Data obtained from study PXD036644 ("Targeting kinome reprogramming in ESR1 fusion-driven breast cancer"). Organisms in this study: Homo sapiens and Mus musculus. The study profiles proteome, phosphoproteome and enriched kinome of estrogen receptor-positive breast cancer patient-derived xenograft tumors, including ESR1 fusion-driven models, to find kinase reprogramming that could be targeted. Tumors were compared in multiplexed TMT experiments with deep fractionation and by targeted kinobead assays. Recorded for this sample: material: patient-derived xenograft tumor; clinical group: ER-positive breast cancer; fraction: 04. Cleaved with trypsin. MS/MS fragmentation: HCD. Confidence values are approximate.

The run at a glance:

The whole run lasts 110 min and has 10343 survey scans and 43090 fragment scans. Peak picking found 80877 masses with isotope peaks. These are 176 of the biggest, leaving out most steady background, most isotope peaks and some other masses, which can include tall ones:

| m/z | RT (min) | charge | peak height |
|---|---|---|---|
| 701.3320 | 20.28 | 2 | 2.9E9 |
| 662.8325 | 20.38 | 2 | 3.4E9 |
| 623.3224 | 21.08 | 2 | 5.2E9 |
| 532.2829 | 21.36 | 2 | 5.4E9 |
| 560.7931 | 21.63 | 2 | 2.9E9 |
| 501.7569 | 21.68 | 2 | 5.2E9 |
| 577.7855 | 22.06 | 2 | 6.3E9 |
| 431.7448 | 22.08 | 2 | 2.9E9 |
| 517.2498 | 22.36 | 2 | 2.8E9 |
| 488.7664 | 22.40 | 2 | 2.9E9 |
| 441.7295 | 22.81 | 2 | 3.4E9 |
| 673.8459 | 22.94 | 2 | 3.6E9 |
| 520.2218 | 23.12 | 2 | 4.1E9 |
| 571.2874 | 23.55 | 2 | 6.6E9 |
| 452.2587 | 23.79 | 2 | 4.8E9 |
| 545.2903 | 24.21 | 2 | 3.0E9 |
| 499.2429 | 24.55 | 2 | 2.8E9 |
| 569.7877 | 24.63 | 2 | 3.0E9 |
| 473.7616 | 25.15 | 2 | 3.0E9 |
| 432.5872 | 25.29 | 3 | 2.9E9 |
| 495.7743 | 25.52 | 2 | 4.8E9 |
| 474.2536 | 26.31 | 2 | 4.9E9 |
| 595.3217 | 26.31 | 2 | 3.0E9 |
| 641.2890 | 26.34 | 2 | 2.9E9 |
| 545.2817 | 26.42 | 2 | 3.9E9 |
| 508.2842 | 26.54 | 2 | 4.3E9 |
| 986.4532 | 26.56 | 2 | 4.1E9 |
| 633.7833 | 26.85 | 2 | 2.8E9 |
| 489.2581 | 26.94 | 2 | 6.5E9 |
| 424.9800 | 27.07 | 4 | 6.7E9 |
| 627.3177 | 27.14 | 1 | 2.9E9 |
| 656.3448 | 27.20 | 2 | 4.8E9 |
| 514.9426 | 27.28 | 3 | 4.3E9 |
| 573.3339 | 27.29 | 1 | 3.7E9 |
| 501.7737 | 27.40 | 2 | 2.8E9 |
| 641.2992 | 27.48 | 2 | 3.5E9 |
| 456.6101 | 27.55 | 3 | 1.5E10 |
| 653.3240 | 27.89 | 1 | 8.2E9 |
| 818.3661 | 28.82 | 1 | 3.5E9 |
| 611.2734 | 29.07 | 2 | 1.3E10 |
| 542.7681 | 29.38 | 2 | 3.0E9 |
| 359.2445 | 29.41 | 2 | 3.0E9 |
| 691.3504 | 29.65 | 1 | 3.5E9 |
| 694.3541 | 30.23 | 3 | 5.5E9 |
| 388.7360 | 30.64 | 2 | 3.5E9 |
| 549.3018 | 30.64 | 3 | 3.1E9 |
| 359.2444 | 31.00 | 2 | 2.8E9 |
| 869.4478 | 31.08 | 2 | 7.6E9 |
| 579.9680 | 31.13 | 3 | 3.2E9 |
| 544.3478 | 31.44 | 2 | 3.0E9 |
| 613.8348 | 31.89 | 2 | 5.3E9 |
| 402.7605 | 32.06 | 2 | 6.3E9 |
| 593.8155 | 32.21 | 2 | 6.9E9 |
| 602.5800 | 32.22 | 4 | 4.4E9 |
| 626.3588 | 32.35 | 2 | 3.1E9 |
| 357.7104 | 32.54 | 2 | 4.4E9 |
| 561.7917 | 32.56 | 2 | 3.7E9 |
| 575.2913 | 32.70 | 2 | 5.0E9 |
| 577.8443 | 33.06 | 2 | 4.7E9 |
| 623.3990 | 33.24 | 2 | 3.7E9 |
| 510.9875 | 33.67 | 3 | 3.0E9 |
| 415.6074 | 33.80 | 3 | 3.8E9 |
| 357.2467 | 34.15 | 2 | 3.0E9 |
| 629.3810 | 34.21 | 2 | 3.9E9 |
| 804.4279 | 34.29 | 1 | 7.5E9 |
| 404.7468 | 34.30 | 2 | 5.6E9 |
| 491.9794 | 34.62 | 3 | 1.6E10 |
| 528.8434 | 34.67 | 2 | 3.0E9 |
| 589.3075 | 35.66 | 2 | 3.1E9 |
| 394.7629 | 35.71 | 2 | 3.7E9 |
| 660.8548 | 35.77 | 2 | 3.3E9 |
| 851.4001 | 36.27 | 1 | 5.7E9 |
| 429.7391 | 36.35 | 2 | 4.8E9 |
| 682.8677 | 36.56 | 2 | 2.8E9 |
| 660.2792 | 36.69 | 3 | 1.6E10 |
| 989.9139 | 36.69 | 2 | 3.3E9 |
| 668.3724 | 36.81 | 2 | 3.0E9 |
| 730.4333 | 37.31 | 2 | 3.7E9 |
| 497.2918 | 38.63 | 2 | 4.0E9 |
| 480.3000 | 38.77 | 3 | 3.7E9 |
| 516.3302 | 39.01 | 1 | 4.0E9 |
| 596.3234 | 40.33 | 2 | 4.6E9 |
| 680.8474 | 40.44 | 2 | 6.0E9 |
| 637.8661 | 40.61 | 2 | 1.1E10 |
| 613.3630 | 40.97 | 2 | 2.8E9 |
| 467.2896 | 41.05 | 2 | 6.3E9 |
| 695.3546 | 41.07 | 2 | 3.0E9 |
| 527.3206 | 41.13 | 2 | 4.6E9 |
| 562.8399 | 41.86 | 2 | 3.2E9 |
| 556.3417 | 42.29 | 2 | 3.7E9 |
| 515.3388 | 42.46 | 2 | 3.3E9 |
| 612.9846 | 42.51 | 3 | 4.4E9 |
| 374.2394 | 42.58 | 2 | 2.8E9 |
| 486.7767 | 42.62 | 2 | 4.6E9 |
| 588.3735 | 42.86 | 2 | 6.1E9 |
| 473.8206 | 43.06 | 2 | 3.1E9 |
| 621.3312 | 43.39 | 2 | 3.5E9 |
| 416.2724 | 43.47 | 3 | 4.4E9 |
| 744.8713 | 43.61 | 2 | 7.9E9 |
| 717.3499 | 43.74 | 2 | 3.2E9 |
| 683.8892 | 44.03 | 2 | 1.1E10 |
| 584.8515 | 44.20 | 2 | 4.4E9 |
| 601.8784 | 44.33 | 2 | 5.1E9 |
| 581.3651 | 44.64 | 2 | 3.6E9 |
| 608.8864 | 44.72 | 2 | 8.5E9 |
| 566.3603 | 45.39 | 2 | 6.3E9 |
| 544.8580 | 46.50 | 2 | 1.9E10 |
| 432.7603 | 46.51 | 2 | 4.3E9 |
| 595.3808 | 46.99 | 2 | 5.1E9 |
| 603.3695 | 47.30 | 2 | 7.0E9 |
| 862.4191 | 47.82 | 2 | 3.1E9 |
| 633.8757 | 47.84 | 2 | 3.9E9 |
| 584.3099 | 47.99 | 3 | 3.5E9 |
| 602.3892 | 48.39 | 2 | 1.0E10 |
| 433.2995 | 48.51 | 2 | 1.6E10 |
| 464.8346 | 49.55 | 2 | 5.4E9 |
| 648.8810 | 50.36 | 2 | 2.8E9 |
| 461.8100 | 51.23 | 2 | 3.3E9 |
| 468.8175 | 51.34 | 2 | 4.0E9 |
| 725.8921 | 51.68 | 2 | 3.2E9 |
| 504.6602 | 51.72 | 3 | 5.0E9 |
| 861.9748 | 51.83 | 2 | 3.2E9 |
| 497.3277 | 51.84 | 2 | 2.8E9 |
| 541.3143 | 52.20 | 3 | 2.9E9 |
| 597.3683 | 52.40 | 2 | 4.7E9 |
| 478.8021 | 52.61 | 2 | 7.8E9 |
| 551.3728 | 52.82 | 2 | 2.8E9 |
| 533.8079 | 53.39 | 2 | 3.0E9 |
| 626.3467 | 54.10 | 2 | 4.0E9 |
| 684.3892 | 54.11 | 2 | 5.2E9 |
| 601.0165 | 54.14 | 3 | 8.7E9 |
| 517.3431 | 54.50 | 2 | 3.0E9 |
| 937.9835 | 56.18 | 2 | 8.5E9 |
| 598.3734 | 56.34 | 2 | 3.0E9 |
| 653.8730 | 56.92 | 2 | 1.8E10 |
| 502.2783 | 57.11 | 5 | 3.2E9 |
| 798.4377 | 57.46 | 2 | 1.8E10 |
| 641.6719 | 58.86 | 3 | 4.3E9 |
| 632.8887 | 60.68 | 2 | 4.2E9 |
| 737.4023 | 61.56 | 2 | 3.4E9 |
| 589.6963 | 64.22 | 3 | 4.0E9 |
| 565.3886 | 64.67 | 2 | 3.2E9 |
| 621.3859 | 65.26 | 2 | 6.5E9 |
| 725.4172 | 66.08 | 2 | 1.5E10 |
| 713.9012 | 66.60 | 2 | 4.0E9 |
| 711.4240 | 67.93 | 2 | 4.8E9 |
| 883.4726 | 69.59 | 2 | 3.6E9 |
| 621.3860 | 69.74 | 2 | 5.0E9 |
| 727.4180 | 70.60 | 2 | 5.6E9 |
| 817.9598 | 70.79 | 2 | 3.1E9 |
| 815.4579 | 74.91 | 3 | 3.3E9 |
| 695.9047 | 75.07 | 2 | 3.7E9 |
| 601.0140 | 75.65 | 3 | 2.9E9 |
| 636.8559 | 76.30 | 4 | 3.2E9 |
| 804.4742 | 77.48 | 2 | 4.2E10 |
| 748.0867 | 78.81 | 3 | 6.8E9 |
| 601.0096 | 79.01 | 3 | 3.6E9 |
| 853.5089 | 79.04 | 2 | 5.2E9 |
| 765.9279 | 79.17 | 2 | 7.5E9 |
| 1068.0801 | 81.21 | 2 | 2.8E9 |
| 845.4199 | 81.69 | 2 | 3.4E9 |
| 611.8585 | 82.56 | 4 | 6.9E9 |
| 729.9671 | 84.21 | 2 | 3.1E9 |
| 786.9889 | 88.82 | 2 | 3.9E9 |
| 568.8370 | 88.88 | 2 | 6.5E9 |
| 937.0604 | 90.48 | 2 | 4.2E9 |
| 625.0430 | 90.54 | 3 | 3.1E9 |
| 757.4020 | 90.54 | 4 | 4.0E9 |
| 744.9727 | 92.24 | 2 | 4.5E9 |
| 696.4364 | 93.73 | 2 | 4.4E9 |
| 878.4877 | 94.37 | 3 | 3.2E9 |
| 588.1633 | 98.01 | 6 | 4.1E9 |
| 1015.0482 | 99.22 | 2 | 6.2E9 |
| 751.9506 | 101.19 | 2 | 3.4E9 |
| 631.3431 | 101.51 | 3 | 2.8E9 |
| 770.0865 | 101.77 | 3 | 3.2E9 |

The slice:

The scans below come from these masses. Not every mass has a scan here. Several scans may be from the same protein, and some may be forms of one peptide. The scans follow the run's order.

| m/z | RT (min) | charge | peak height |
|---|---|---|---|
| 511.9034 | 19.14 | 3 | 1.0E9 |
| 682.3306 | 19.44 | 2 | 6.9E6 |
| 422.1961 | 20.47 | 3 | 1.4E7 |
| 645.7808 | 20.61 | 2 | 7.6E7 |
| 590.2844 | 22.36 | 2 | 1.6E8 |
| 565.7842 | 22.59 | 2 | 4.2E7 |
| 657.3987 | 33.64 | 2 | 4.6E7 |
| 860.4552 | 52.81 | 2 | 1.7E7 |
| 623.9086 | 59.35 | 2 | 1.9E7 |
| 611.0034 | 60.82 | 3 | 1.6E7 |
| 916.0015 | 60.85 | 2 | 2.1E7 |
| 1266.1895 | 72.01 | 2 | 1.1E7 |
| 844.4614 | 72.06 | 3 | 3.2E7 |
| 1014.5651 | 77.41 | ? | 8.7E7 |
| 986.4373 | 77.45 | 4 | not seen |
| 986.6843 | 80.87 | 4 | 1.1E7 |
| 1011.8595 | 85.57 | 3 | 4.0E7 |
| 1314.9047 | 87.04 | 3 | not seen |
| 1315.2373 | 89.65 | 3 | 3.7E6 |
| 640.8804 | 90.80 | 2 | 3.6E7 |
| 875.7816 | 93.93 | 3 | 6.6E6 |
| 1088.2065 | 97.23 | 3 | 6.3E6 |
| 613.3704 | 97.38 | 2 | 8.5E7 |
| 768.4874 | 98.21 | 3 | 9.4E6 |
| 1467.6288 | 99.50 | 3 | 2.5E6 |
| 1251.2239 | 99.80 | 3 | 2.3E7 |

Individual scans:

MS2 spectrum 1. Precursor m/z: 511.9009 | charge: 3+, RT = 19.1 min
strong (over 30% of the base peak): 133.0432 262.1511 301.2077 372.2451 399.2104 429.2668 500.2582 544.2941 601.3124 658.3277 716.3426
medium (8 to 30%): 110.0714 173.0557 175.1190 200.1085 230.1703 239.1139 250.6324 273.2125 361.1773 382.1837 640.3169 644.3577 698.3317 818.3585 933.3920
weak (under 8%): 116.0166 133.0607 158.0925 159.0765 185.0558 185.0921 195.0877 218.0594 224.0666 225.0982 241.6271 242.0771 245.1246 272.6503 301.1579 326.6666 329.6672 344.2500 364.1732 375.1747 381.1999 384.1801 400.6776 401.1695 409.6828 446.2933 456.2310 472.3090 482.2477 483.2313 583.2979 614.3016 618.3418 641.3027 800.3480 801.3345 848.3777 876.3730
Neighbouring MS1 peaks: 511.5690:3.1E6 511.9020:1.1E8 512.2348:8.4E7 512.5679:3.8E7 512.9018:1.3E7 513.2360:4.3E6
Annotated peaks:
175.1190	y1
262.1511	y2
399.2104	y3
200.1085	y3 2+
500.2582	y4
250.6324	y4 2+
301.1579	y5 2+
658.3277	y6
329.6672	y6 2+
818.3585	y7
409.6828	y7 2+
301.2077	b1
372.2451	b2
429.2668	b3
544.2941	b4
601.3124	b5
716.3426	b6
876.3730	b7
933.3920	b8
158.0925	y1-NH3
245.1246	y2-NH3
381.1999	y3-H2O
382.1837	y3-NH3
482.2477	y4-H2O
483.2313	y4-NH3
241.6271	y4-H2O 2+
640.3169	y6-H2O
641.3027	y6-NH3
800.3480	y7-H2O
801.3345	y7-NH3
400.6776	y7-H2O 2+
401.1695	y7-NH3 2+
698.3317	b6-H2O
273.2125	a1
344.2500	a2
848.3777	a7
159.0765	internal GT
173.0557	internal GD
218.0594	internal C(cam)G
225.0982	internal HS
239.1139	internal TH
110.0714	immonium H
133.0432	immonium C(cam)
230.1703	cleaved tag
Matches:
#1 (tmt)-AAGDGDC(cam)GTTHSR (99%)

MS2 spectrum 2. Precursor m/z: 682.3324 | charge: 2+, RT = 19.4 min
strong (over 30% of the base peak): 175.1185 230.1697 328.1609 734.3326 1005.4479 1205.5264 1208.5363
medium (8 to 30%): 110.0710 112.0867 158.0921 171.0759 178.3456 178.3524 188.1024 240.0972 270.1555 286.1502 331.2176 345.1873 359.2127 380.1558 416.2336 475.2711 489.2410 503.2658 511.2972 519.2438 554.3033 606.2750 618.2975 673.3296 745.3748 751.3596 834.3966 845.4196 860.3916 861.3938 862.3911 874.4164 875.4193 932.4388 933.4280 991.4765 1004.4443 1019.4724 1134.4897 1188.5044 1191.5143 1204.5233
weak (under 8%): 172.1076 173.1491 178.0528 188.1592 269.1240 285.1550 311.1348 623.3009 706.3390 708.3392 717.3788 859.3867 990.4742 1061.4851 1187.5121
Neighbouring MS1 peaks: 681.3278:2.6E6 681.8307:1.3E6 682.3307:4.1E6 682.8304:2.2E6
Annotated peaks:
175.1185	y1
845.4196	y7
1005.4479	y8
359.2127	b1
519.2438	b2
606.2750	b3
734.3326	b4
862.3911	b5
933.4280	b6
1061.4851	b7
158.0921	y1-NH3
286.1502	y2-NH3
331.2176	a1
706.3390	a4
834.3966	a5
673.3296	parent-H2O 2+
328.1609	internal QQA
112.0867	immonium R-NH3
230.1697	cleaved tag
Matches:
#1 (tmt)-EC(cam)SQQAQQR (99%)

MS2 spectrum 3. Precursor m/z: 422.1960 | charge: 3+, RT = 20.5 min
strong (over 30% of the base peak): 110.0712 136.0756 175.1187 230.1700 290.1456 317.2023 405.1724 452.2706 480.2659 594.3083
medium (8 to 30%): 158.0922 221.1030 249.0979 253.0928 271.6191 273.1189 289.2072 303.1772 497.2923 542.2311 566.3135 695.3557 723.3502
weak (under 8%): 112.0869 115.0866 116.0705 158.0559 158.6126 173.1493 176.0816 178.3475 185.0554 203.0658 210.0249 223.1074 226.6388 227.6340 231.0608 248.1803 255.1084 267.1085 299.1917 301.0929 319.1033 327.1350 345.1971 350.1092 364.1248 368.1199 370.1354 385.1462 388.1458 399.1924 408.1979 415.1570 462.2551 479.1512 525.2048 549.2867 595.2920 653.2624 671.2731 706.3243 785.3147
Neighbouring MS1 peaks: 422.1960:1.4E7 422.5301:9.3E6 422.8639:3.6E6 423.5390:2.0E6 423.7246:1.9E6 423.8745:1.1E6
Annotated peaks:
175.1187	y1
290.1456	y2
405.1724	y3
542.2311	y4
271.6191	y4 2+
671.2731	y5
785.3147	y6
317.2023	b1
480.2659	b2
594.3083	b3
723.3502	b4
158.0922	y1-NH3
273.1189	y2-NH3
388.1458	y3-NH3
525.2048	y4-NH3
653.2624	y5-H2O
327.1350	y5-H2O 2+
462.2551	b2-H2O
706.3243	b4-NH3
289.2072	a1
452.2706	a2
566.3135	a3
695.3557	a4
203.0658	internal DD-CO
231.0608	internal DD
249.0979	internal EH-H2O
253.0928	internal HD
267.1085	internal EH
368.1199	internal HDD
110.0712	immonium H
112.0869	immonium R-NH3
136.0756	immonium Y
230.1700	cleaved tag
Matches:
#1 (tmt)-SYNEHDDR (99%)

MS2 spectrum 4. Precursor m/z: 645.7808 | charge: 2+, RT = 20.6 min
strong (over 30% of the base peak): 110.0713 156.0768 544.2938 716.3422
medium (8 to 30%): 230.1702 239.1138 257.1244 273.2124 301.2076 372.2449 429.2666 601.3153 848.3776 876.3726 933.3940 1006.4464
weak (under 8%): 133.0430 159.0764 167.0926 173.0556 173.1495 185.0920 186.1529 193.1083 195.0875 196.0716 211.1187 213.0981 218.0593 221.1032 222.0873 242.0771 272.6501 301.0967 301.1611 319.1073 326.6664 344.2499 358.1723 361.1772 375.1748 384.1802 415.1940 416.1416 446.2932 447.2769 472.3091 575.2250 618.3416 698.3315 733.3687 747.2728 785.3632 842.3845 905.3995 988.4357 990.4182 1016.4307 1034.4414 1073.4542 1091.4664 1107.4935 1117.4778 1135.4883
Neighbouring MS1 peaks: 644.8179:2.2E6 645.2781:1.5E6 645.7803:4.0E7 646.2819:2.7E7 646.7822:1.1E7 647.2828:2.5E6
Relative to scan 1, this peptide measures about 243.13 Da lighter. The peaks in common include scan 1's b1, b2, b3, b4, b5, b6, b7 and b8. Moved by the same mass: that scan's y3 to 156.0768 (y1 here), y4 to 257.1244 (y2 here), y6 to 415.1940 (y4 here), y7 to 575.2250 (y5 here).
Annotated peaks:
156.0768	y1
257.1244	y2
358.1723	y3
415.1940	y4
575.2250	y5
747.2728	y7
301.2076	b1
372.2449	b2
429.2666	b3
544.2938	b4
601.3153	b5
716.3422	b6
876.3726	b7
933.3940	b8
1034.4414	b9
1135.4883	b10
239.1138	y2-H2O
698.3315	b6-H2O
1016.4307	b9-H2O
1117.4778	b10-H2O
273.2124	a1
344.2499	a2
848.3776	a7
905.3995	a8
1006.4464	a9
1107.4935	a10
159.0764	internal GT
173.0556	internal GD
218.0593	internal C(cam)G
301.0967	internal C(cam)GT-H2O
319.1073	internal C(cam)GT
110.0713	immonium H
133.0430	immonium C(cam)
230.1702	cleaved tag
Matches:
#1 (tmt)-AAGDGDC(cam)GTTH (99%)

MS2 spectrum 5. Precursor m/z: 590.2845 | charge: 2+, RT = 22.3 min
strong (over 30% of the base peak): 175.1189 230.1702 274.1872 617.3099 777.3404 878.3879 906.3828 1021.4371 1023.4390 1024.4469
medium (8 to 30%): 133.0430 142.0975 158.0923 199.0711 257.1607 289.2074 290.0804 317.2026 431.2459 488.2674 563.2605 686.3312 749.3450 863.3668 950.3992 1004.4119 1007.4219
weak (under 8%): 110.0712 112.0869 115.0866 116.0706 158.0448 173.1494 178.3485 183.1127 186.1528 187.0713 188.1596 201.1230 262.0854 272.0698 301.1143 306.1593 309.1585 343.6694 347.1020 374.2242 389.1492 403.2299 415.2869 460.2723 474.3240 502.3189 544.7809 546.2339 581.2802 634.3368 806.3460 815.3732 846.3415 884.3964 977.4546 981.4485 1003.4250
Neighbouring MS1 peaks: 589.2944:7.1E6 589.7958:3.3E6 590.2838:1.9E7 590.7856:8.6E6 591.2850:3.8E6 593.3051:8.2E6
Annotated peaks:
175.1189	y1
274.1872	y2
403.2299	y3
563.2605	y4
806.3460	y7
863.3668	y8
317.2026	b1
374.2242	b2
431.2459	b3
488.2674	b4
617.3099	b5
777.3404	b6
906.3828	b7
158.0923	y1-NH3
257.1607	y2-NH3
546.2339	y4-NH3
846.3415	y8-NH3
289.2074	a1
460.2723	a4
749.3450	a6
878.3879	a7
581.2802	parent-H2O 2+
187.0713	internal GE
262.0854	internal EC(cam)-CO
272.0698	internal EC(cam)-H2O
290.0804	internal EC(cam)
301.1143	internal GGGE
347.1020	internal GEC(cam)
389.1492	internal C(cam)EV
112.0869	immonium R-NH3
133.0430	immonium C(cam)
230.1702	cleaved tag
Matches:
#1 (tmt)-SGGGEC(cam)EVR (99%)

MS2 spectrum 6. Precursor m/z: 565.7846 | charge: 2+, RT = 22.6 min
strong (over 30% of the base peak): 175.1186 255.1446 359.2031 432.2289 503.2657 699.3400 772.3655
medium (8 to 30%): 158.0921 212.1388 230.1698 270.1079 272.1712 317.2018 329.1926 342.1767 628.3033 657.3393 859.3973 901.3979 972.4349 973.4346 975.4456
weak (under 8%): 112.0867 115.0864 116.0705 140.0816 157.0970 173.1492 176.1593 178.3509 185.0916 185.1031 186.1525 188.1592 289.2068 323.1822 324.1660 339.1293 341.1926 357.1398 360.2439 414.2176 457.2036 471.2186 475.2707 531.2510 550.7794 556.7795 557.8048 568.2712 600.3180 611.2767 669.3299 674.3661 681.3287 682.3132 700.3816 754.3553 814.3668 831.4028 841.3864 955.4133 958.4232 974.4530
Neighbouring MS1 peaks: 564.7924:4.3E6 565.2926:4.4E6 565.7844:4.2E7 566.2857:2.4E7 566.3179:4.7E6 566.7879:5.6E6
Annotated peaks:
175.1186	y1
272.1712	y2
359.2031	y3
531.2510	y5
628.3033	y6
699.3400	y7
814.3668	y8
317.2018	b1
432.2289	b2
503.2657	b3
600.3180	b4
657.3393	b5
772.3655	b6
859.3973	b7
158.0921	y1-NH3
255.1446	y2-NH3
341.1926	y3-H2O
342.1767	y3-NH3
457.2036	y4-NH3
611.2767	y6-NH3
681.3287	y7-H2O
682.3132	y7-NH3
414.2176	b2-H2O
754.3553	b6-H2O
841.3864	b7-H2O
289.2068	a1
475.2707	a3
831.4028	a7
556.7795	parent-H2O 2+
157.0970	internal SP-CO
185.0916	internal SP
270.1079	internal PGD
357.1398	internal PGDS
112.0867	immonium R-NH3
230.1698	cleaved tag
Matches:
#1 (tmt)-SDAPGDSPR (99%)

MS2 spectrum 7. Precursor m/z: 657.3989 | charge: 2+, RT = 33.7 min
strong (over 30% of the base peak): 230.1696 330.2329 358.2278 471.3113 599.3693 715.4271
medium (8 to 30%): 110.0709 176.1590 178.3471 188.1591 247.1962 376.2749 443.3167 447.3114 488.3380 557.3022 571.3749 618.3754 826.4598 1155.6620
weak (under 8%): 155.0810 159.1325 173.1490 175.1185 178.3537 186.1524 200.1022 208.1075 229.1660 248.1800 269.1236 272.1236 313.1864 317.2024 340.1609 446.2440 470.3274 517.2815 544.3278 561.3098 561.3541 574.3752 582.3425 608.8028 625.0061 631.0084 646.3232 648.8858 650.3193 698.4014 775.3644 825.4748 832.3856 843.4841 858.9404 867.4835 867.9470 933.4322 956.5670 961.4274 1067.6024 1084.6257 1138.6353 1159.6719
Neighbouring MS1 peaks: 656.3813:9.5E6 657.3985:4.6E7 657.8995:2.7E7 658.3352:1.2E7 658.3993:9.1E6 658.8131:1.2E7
Annotated peaks:
376.2749	y1
447.3114	y2
561.3541	y3
618.3754	y4
715.4271	y5
843.4841	y6
956.5670	y7
358.2278	b1
471.3113	b2
599.3693	b3
867.4835	b6
544.3278	y3-NH3
698.4014	y5-NH3
826.4598	y6-NH3
582.3425	b3-NH3
330.2329	a1
443.3167	a2
571.3749	a3
648.8858	parent-NH3 2+
155.0810	internal PG
269.1236	internal PGN
340.1609	internal PGNA
230.1696	cleaved tag
Matches:
#1 (tmt)-QLQPGNAK(tmt) (99%)

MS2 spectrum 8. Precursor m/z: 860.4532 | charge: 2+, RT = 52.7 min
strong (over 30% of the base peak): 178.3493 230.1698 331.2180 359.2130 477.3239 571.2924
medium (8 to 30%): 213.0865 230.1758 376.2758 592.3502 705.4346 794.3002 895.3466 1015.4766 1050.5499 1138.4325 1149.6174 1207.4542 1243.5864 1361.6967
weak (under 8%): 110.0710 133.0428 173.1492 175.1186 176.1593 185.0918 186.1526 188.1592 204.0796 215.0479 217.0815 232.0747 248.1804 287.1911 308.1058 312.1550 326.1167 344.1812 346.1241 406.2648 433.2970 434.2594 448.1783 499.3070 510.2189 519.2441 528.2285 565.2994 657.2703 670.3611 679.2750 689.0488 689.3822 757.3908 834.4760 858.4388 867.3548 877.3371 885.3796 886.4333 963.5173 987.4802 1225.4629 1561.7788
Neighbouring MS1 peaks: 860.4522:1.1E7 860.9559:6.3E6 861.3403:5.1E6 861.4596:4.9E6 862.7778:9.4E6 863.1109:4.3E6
Annotated peaks:
376.2758	y1
477.3239	y2
592.3502	y3
705.4346	y4
834.4760	y5
963.5173	y6
1050.5499	y7
1149.6174	y8
1361.6967	y10
359.2130	b1
571.2924	b3
670.3611	b4
757.3908	b5
886.4333	b6
1015.4766	b7
1243.5864	b9
331.2180	a1
858.4388	a6
987.4802	a7
185.0918	internal PD-CO
213.0865	internal PD
217.0815	internal SE
312.1550	internal PDV
346.1241	internal SEE
528.2285	internal PDVSE
657.2703	internal PDVSEE
230.1698	cleaved tag
Matches:
#1 (tmt)-EPDVSEELDTK(tmt) (99%)

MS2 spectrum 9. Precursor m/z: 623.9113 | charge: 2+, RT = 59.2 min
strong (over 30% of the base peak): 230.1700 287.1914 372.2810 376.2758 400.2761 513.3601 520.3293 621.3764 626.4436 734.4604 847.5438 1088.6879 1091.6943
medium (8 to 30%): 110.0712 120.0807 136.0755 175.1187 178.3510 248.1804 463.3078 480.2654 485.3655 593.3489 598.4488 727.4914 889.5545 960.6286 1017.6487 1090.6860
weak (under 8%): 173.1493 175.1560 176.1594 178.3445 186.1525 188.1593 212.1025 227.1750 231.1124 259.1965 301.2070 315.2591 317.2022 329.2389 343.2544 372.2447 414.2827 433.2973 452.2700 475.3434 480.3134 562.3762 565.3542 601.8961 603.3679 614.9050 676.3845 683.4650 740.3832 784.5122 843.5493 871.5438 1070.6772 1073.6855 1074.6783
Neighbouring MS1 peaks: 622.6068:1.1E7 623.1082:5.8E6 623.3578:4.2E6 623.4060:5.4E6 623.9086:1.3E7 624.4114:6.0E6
Annotated peaks:
376.2758	y1
463.3078	y2
520.3293	y3
621.3764	y4
734.4604	y5
847.5438	y6
960.6286	y7
287.1914	b1
400.2761	b2
513.3601	b3
626.4436	b4
727.4914	b5
784.5122	b6
871.5438	b7
603.3679	y4-H2O
259.1965	a1
372.2810	a2
485.3655	a3
598.4488	a4
843.5493	a7
614.9050	parent-H2O 2+
227.1750	internal IL
230.1700	cleaved tag
Matches:
#1 (tmt)-GILLTGSK(tmt) (99%)

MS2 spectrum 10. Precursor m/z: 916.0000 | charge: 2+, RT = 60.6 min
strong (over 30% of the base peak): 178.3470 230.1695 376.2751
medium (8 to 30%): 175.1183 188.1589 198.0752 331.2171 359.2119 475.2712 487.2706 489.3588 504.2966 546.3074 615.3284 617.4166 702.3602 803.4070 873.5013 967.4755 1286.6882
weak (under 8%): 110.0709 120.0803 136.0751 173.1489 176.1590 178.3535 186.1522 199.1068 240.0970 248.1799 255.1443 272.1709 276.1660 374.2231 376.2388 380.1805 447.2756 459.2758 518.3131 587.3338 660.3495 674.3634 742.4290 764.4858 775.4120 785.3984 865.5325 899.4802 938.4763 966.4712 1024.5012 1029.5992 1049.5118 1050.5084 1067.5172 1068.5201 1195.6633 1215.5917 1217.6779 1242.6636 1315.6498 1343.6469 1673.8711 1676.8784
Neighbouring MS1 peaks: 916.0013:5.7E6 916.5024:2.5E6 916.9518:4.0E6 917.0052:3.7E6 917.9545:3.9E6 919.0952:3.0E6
Annotated peaks:
376.2751	y1
489.3588	y2
617.4166	y3
764.4858	y4
865.5325	y5
359.2119	b1
487.2706	b2
615.3284	b3
702.3602	b4
803.4070	b5
966.4712	b6
1067.5172	b7
785.3984	b5-H2O
1049.5118	b7-H2O
331.2171	a1
459.2758	a2
587.3338	a3
674.3634	a4
775.4120	a5
938.4763	a6
120.0803	immonium F
136.0751	immonium Y
230.1695	cleaved tag
1068.5201	b7 M+1
Matches:
#1 (tmt)-EQQSTYTFQLK(tmt) (99%)

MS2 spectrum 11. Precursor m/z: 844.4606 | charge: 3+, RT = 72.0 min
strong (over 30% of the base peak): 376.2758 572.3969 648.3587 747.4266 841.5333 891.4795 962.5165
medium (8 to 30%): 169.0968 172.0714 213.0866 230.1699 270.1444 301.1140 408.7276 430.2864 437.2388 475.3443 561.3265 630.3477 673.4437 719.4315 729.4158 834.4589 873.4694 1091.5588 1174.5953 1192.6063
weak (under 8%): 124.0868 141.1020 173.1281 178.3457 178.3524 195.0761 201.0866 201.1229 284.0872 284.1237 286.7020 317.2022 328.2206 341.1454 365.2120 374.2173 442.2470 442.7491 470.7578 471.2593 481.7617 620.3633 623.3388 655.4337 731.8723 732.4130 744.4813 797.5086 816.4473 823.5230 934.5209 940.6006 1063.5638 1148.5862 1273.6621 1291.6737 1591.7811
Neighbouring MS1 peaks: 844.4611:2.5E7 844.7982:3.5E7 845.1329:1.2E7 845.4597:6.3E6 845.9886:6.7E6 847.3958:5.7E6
Annotated peaks:
376.2758	y1
475.3443	y2
572.3969	y3
286.7020	y3 2+
673.4437	y4
744.4813	y5
841.5333	y6
940.6006	y7
317.2022	b1
430.2864	b2
561.3265	b3
648.3587	b4
747.4266	b5
834.4589	b6
891.4795	b7
962.5165	b8
1091.5588	b9
1192.6063	b10
1291.6737	b11
1591.7811	b14
655.4337	y4-H2O
328.2206	y4-H2O 2+
823.5230	y6-H2O
630.3477	b4-H2O
729.4158	b5-H2O
816.4473	b6-H2O
873.4694	b7-H2O
1174.5953	b10-H2O
1273.6621	b11-H2O
620.3633	a4
719.4315	a5
934.5209	a8
1063.5638	a9
141.1020	internal PA-CO
169.0968	internal PA
172.0714	internal NG
173.1281	internal TV-CO
201.0866	internal AE
201.1229	internal TV
270.1444	internal PAT
301.1140	internal NGE
230.1699	cleaved tag
Matches:
#1 (tmt)-SLMSVSGAETVNGEVPATPVK(tmt) (99%)

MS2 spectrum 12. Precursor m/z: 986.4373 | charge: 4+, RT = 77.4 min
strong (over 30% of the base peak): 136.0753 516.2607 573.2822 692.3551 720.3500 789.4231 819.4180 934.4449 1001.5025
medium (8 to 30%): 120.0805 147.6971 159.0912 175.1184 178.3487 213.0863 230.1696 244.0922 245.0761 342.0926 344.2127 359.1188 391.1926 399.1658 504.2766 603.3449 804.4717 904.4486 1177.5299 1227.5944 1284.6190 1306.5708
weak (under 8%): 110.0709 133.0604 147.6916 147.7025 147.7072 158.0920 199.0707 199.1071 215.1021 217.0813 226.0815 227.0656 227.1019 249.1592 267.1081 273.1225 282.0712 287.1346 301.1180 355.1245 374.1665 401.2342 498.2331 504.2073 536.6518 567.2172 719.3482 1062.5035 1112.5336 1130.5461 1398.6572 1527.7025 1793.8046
Annotated peaks:
175.1184	y1
391.1926	y3
504.2766	y4
603.3449	y5
789.4231	y6
904.4486	y7
1001.5025	y8
1130.5461	y9
1227.5944	y10
1284.6190	y11
1398.6572	y12
1527.7025	y13
1793.8046	y15
344.2127	b1
401.2342	b2
516.2607	b3
573.2822	b4
720.3500	b5
819.4180	b6
934.4449	b7
1062.5035	b8
1177.5299	b9
1306.5708	b10
158.0920	y1-NH3
287.1346	y2-NH3
374.1665	y3-NH3
1112.5336	y9-H2O
692.3551	a5
199.0707	internal SE-H2O
199.1071	internal PE-CO
213.0863	internal PD
215.1021	internal VD
217.0813	internal SE
227.0656	internal DE-H2O
227.1019	internal PE
244.0922	internal DQ
245.0761	internal DE
267.1081	internal HE
359.1188	internal DQD
399.1658	internal PDW
498.2331	internal PDWV
110.0709	immonium H
120.0805	immonium F
136.0753	immonium Y
159.0912	immonium W
230.1696	cleaved tag
Matches:
#1 (tmt)-NGDGFVDQDEYIADM(ox)FSHEENGPEPDWVLSER (99%)

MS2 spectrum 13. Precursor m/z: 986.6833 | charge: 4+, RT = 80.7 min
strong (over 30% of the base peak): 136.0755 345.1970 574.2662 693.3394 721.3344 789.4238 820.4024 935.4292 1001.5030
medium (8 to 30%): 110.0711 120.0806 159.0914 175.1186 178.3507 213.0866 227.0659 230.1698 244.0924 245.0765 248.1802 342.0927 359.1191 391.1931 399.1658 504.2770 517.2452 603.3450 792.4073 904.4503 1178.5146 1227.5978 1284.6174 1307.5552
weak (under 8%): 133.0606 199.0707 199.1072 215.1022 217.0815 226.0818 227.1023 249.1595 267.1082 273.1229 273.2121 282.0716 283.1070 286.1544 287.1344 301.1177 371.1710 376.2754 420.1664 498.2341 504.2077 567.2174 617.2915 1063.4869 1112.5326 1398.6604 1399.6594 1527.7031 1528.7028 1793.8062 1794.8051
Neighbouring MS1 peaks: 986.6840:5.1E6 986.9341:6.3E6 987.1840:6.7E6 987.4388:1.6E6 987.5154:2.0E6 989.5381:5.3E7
Compared with scan 12, the neutral mass is about 0.98 Da heavier. Shared peaks include that scan's y6, y7, y8, y10, y11, y12, y13 and y15. Moved by the same mass: scan 12's b1 to 345.1970, b3 to 517.2452, b4 to 574.2662, b5 to 721.3344, b6 to 820.4024.
Annotated peaks:
175.1186	y1
391.1931	y3
504.2770	y4
603.3450	y5
789.4238	y6
904.4503	y7
1001.5030	y8
1227.5978	y10
1284.6174	y11
1398.6604	y12
1527.7031	y13
1793.8062	y15
345.1970	b1
517.2452	b3
574.2662	b4
721.3344	b5
820.4024	b6
935.4292	b7
1063.4869	b8
1178.5146	b9
1307.5552	b10
287.1344	y2-NH3
1112.5326	y9-H2O
693.3394	a5
792.4073	a6
199.0707	internal SE-H2O
199.1072	internal PE-CO
213.0866	internal PD
215.1022	internal VD
217.0815	internal SE
227.0659	internal DE-H2O
227.1023	internal PE
244.0924	internal DQ
245.0765	internal DE
267.1082	internal HE
286.1544	internal WV
359.1191	internal DQD
399.1658	internal PDW
498.2341	internal PDWV
110.0711	immonium H
120.0806	immonium F
136.0755	immonium Y
159.0914	immonium W
230.1698	cleaved tag
1399.6594	y12 M+1
1528.7028	y13 M+1
1794.8051	y15 M+1
Matches:
#1 (tmt)-N(deam)GDGFVDQDEYIADM(ox)FSHEENGPEPDWVLSER (95%)

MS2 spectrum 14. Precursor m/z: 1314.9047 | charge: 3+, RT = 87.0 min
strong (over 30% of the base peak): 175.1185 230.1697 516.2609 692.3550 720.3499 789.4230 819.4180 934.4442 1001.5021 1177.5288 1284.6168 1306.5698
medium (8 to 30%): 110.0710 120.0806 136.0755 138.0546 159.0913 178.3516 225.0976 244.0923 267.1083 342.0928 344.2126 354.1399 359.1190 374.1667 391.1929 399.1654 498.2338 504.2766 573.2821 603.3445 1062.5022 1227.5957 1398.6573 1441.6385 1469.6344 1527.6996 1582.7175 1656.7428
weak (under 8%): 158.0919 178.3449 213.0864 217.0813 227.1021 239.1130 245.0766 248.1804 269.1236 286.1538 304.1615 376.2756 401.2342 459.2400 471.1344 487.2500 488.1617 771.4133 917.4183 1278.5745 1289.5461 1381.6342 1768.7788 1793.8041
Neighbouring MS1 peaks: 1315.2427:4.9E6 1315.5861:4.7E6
Same neutral mass as scan 12, in a different charge state, but 10 min later. Shared peaks include that scan's y5, y6, y8, y10, y11, y12, y13 and y15.
Annotated peaks:
175.1185	y1
304.1615	y2
391.1929	y3
504.2766	y4
603.3445	y5
789.4230	y6
1001.5021	y8
1227.5957	y10
1284.6168	y11
1398.6573	y12
1527.6996	y13
1656.7428	y14
1793.8041	y15
344.2126	b1
401.2342	b2
516.2609	b3
573.2821	b4
720.3499	b5
819.4180	b6
934.4442	b7
1062.5022	b8
1177.5288	b9
1306.5698	b10
1469.6344	b11
1582.7175	b12
1768.7788	b14
158.0919	y1-NH3
286.1538	y2-H2O
374.1667	y3-NH3
487.2500	y4-NH3
771.4133	y6-H2O
1381.6342	y12-NH3
917.4183	b7-NH3
1289.5461	b10-NH3
692.3550	a5
1278.5745	a10
1441.6385	a11
213.0864	internal PD
217.0813	internal SE
225.0976	internal SH
227.1021	internal PE
239.1130	internal HE-CO
244.0923	internal DQ
245.0766	internal DE
267.1083	internal HE
269.1236	internal NGP
354.1399	internal SHE
359.1190	internal DQD
399.1654	internal PDW
488.1617	internal DQDE
498.2338	internal PDWV
110.0710	immonium H
120.0806	immonium F
136.0755	immonium Y
159.0913	immonium W
230.1697	cleaved tag
Matches:
#1 (tmt)-NGDGFVDQDEYIADM(ox)FSHEENGPEPDWVLSER (99%)

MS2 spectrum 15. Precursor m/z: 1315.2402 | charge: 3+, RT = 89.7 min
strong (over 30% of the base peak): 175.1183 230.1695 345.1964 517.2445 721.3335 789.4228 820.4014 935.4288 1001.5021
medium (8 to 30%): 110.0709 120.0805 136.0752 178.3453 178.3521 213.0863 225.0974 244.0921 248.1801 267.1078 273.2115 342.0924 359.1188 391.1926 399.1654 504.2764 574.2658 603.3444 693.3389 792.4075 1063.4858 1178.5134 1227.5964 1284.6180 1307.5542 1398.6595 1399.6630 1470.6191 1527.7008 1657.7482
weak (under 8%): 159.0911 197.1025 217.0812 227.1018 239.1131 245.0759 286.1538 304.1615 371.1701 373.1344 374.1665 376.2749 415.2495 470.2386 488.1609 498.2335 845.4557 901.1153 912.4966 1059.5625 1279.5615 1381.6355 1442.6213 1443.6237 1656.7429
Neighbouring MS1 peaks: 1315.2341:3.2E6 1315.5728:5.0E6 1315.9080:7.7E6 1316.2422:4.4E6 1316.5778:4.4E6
Same neutral mass as scan 13, at another charge, but 9 min later. Shared peaks include that scan's y4, y5, y6, y8, y10, y11, y12 and y13.
Annotated peaks:
175.1183	y1
304.1615	y2
391.1926	y3
504.2764	y4
603.3444	y5
789.4228	y6
1001.5021	y8
1227.5964	y10
1284.6180	y11
1398.6595	y12
1527.7008	y13
1656.7429	y14
345.1964	b1
517.2445	b3
574.2658	b4
721.3335	b5
820.4014	b6
935.4288	b7
1063.4858	b8
1178.5134	b9
1307.5542	b10
1470.6191	b11
286.1538	y2-H2O
374.1665	y3-NH3
1381.6355	y12-NH3
693.3389	a5
792.4075	a6
1279.5615	a10
1442.6213	a11
197.1025	internal SH-CO
213.0863	internal PD
217.0812	internal SE
225.0974	internal SH
227.1018	internal PE
239.1131	internal HE-CO
244.0921	internal DQ
245.0759	internal DE
267.1078	internal HE
359.1188	internal DQD
373.1344	internal QDE
399.1654	internal PDW
488.1609	internal DQDE
498.2335	internal PDWV
110.0709	immonium H
120.0805	immonium F
136.0752	immonium Y
159.0911	immonium W
230.1695	cleaved tag
1399.6630	y12 M+1
1443.6237	a11 M+1
1657.7482	y14 M+1
Matches:
#1 (tmt)-N(deam)GDGFVDQDEYIADM(ox)FSHEENGPEPDWVLSER (90%)
#2 (tmt)-N(deam)GDGFVDQDEYIADMFSH(ox)EENGPEPDWVLSER (10%)
Too few site-determining ions to place the modification firmly.

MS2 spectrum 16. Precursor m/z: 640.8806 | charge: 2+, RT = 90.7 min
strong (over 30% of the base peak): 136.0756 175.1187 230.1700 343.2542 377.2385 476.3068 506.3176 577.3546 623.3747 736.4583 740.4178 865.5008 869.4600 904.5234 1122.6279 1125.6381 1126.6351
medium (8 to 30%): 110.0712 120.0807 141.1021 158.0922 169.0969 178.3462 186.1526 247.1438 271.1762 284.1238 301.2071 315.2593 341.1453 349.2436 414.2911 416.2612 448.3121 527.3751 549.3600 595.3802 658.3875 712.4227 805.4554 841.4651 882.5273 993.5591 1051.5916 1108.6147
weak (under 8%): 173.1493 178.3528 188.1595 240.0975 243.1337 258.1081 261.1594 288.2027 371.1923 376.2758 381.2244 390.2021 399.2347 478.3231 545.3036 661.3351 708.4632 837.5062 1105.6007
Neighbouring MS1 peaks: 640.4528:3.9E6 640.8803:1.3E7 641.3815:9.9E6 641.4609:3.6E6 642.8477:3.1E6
Annotated peaks:
175.1187	y1
288.2027	y2
416.2612	y3
545.3036	y4
658.3875	y5
805.4554	y6
904.5234	y7
377.2385	b1
476.3068	b2
623.3747	b3
736.4583	b4
865.5008	b5
993.5591	b6
158.0922	y1-NH3
271.1762	y2-NH3
399.2347	y3-NH3
349.2436	a1
448.3121	a2
595.3802	a3
708.4632	a4
837.5062	a5
371.1923	internal LEQ
390.2021	internal FLE
120.0807	immonium F
230.1700	cleaved tag
Matches:
#1 (tmt)-FVFLEQLR (99%)

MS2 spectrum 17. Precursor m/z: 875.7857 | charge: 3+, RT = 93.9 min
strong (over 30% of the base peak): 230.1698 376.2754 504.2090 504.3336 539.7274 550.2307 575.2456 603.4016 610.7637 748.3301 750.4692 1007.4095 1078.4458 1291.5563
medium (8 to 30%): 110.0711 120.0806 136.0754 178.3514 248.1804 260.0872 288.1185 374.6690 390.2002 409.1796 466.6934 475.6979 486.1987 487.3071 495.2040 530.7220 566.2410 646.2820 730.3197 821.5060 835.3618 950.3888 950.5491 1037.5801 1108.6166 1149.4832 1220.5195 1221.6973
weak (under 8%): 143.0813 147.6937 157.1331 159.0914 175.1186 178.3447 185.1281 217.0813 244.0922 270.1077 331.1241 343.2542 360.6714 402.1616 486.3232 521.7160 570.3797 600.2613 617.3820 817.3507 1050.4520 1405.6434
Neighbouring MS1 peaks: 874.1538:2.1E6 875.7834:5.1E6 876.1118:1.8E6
Annotated peaks:
376.2754	y1
504.3336	y2
603.4016	y3
750.4692	y4
821.5060	y5
950.5491	y6
1037.5801	y7
1108.6166	y8
1221.6973	y9
390.2002	b1
550.2307	b2
748.3301	b4
835.3618	b5
950.3888	b6
1007.4095	b7
1078.4458	b8
1149.4832	b9
1220.5195	b10
1291.5563	b11
486.3232	y2-H2O
487.3071	y2-NH3
730.3197	b4-H2O
817.3507	b5-H2O
1050.4520	a8
143.0813	internal AA
157.1331	internal AI-CO
185.1281	internal AI
217.0813	internal SE
244.0922	internal DGA
260.0872	internal SDG
270.1077	internal ASE-H2O
288.1185	internal ASE
331.1241	internal SDGA
120.0806	immonium F
230.1698	cleaved tag
Matches:
#1 (tmt)-C(cam)C(cam)PTSDGAAAAILASEAFVQK(tmt) (99%)

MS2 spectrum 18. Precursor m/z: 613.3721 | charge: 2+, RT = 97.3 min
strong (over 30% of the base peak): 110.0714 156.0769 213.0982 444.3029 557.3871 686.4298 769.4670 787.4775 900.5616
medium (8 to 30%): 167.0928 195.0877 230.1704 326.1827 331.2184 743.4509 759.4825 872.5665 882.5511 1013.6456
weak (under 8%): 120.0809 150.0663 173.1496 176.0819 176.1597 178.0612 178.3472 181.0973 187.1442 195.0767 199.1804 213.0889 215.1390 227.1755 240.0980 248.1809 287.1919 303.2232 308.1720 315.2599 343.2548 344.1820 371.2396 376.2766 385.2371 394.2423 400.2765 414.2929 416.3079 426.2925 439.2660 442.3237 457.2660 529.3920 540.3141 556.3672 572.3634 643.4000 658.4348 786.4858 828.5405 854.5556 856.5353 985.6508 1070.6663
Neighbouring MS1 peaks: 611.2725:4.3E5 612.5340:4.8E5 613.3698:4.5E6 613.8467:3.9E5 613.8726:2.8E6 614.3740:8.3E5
Annotated peaks:
156.0769	y1
213.0982	y2
326.1827	y3
439.2660	y4
540.3141	y5
331.2184	b1
444.3029	b2
557.3871	b3
686.4298	b4
787.4775	b5
900.5616	b6
1013.6456	b7
1070.6663	b8
195.0877	y2-H2O
308.1720	y3-H2O
426.2925	b2-H2O
769.4670	b5-H2O
882.5511	b6-H2O
303.2232	a1
416.3079	a2
529.3920	a3
658.4348	a4
759.4825	a5
872.5665	a6
985.6508	a7
187.1442	internal TL-CO
199.1804	internal LL-CO
215.1390	internal TL
227.1755	internal LL
344.1820	internal LET
457.2660	internal LLET
110.0714	immonium H
230.1704	cleaved tag
Matches:
#1 (tmt)-TLLETLLGH (99%)

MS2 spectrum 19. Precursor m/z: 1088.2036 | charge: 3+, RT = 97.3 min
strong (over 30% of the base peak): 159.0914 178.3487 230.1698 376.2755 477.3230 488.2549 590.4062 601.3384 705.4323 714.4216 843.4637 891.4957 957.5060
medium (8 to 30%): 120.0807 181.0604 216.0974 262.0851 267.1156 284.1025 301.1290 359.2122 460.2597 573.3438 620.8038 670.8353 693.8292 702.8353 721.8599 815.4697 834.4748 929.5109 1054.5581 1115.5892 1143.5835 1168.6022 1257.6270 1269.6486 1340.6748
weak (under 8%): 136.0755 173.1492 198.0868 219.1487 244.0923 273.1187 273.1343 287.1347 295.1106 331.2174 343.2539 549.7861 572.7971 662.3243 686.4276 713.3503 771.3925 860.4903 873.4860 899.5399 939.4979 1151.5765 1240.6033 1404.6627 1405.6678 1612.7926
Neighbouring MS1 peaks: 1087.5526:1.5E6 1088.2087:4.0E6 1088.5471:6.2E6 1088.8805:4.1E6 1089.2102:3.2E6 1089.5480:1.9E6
Annotated peaks:
376.2755	y1
477.3230	y2
590.4062	y3
705.4323	y4
834.4748	y5
891.4957	y6
1054.5581	y7
1168.6022	y8
1269.6486	y9
1340.6748	y10
1612.7926	y13
359.2122	b1
488.2549	b2
601.3384	b3
714.4216	b4
843.4637	b5
957.5060	b6
1143.5835	b7
1257.6270	b8
1404.6627	b9
873.4860	y6-H2O
1151.5765	y8-NH3
939.4979	b6-H2O
1240.6033	b8-NH3
331.2174	a1
460.2597	a2
573.3438	a3
686.4276	a4
815.4697	a5
929.5109	a6
1115.5892	a7
198.0868	internal SQ-H2O
216.0974	internal SQ
244.0923	internal EN
262.0851	internal NM(ox)
267.1156	internal M(ox)F-CO
273.1187	internal GSQ
273.1343	internal NW-CO
287.1347	internal SQA
295.1106	internal M(ox)F
301.1290	internal NW
120.0807	immonium F
136.0755	immonium Y
159.0914	immonium W
230.1698	cleaved tag
1405.6678	b9 M+1
Matches:
#1 (tmt)-EEILENWNM(ox)FVGSQATNYGEDLTK(tmt) (99%)

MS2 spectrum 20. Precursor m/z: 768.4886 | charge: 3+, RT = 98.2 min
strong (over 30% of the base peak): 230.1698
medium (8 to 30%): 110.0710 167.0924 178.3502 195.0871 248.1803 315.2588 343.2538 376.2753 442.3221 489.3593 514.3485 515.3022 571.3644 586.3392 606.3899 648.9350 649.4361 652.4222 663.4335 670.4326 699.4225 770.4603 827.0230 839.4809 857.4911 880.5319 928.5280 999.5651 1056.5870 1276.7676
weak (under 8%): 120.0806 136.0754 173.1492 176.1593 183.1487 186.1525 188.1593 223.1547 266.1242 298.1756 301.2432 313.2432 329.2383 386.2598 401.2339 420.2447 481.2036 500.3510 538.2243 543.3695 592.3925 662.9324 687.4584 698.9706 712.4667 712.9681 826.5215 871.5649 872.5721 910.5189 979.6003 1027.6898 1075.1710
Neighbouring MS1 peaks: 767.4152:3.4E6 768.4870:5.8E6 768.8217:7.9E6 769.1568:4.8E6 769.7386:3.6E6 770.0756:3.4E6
Annotated peaks:
376.2753	y1
489.3593	y2
652.4222	y3
880.5319	y5
979.6003	y6
1276.7676	y9
343.2538	b1
442.3221	b2
571.3644	b3
670.4326	b4
1027.6898	b5
514.3485	b5 2+
606.3899	b7 2+
662.9324	b8 2+
712.4667	b9 2+
826.5215	b11 2+
315.2588	a1
543.3695	a3
298.1756	internal PSL
136.0754	immonium Y
230.1698	cleaved tag
663.4335	b8 2+ M+1
712.9681	b9 2+ M+1
Matches:
#1 (tmt)-LVEVK(tmt)PSLVIDYLK(tmt) (99%)

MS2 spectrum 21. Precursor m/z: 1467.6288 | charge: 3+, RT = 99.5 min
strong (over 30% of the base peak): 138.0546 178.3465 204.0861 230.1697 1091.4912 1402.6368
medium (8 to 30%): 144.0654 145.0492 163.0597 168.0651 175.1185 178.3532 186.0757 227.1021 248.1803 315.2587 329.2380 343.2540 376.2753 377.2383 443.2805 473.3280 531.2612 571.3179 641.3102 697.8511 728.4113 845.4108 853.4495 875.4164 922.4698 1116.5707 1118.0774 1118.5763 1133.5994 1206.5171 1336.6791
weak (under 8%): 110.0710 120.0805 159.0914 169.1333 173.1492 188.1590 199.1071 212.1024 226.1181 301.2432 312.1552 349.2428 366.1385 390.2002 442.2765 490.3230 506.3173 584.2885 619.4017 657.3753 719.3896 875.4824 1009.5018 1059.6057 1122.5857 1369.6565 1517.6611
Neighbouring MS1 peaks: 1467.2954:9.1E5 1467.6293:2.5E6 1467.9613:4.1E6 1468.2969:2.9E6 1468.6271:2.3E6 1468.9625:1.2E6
Annotated peaks: none made
Matches: none found

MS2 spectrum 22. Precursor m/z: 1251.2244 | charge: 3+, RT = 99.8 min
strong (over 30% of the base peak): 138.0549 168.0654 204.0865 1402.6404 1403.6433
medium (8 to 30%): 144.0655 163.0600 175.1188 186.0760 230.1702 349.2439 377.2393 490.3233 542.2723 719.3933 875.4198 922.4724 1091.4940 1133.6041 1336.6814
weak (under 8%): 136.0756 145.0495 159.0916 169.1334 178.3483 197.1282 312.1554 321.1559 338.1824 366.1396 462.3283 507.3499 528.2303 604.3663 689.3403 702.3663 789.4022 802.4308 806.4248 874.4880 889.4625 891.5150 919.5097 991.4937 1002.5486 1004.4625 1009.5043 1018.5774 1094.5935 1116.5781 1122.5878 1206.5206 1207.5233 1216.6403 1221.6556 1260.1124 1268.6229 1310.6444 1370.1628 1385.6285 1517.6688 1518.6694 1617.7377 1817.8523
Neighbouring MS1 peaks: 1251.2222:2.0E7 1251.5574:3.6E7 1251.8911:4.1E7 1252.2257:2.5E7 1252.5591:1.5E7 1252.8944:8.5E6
Annotated peaks: none made
Matches: not identified

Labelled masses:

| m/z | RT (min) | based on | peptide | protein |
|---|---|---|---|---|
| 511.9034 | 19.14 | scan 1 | (tmt)-AAGDGDC(cam)GTTHSR | TKFC |
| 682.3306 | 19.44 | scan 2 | (tmt)-EC(cam)SQQAQQR | PARP14 |
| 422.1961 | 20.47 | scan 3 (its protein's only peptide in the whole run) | (tmt)-SYNEHDDR | Nxf1 (rests on one peptide) |
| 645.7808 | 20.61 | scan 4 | (tmt)-AAGDGDC(cam)GTTH | TKFC |
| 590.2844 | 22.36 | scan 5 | (tmt)-SGGGEC(cam)EVR | PARP14 |
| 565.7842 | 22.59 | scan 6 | (tmt)-SDAPGDSPR | PCDH1 |
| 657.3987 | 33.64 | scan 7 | (tmt)-QLQPGNAK(tmt) | SCP2 |
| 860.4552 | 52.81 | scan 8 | (tmt)-EPDVSEELDTK(tmt) | PARP14 |
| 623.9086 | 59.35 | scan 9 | (tmt)-GILLTGSK(tmt) | PARP14 |
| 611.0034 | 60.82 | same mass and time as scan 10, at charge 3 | (tmt)-EQQSTYTFQLK(tmt) | PCDH1 |
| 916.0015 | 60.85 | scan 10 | (tmt)-EQQSTYTFQLK(tmt) | PCDH1 |
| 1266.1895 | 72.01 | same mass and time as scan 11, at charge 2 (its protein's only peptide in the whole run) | (tmt)-SLMSVSGAETVNGEVPATPVK(tmt) | RELL1 (rests on one peptide) |
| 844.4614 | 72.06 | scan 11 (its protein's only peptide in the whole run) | (tmt)-SLMSVSGAETVNGEVPATPVK(tmt) | RELL1 (rests on one peptide) |
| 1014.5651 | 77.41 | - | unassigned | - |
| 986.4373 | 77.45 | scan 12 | (tmt)-NGDGFVDQDEYIADM(ox)FSHEENGPEPDWVLSER | RCN1 |
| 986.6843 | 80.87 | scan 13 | (tmt)-N(deam)GDGFVDQDEYIADM(ox)FSHEENGPEPDWVLSER | RCN1 |
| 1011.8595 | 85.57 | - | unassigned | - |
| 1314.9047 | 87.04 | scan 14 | (tmt)-NGDGFVDQDEYIADM(ox)FSHEENGPEPDWVLSER | RCN1 |
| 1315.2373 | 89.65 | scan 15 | (tmt)-N(deam)GDGFVDQDEYIADM(ox)FSHEENGPEPDWVLSER (site uncertain) | RCN1 |
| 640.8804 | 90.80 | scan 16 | (tmt)-FVFLEQLR | SLC25A10 |
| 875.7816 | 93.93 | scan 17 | (tmt)-C(cam)C(cam)PTSDGAAAAILASEAFVQK(tmt) | SCP2 |
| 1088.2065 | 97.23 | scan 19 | (tmt)-EEILENWNM(ox)FVGSQATNYGEDLTK(tmt) | RCN1 |
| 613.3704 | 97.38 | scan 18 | (tmt)-TLLETLLGH | PCDH1 |
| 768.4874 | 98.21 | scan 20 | (tmt)-LVEVK(tmt)PSLVIDYLK(tmt) | PARP14 |
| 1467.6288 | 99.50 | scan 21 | unassigned | - |
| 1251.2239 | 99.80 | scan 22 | unassigned | - |

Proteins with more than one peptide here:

- Scans 1 and 4: 2 peptides of Triokinase/FMN cyclase (TKFC, Q3LXA3, Homo sapiens). These scans cover residues 398-410 of its 575 residues.
- Scans 2, 5, 8, 9 and 20: 5 peptides of Protein mono-ADP-ribosyltransferase PARP14 (PARP14, Q460N5, Homo sapiens). These scans cover residues 37-45, 117-127, 674-687, 714-721 and 1273-1281 of its 1801 residues.
- Scans 6, 10 and 18: 3 peptides of Protocadherin-1 (PCDH1, Q08174, Homo sapiens). These scans cover residues 676-686, 820-828 and 943-951 of its 1060 residues.
- Scans 7 and 17: 2 peptides of Sterol carrier protein 2 (SCP2, P22307, Homo sapiens). These scans cover residues 224-244 and 539-546 of its 547 residues.
- Scans 12, 13, 14, 15 and 19: 2 peptides of Reticulocalbin-1 (RCN1, Q15293, Homo sapiens). These scans cover residues 218-249 and 303-326 of its 331 residues.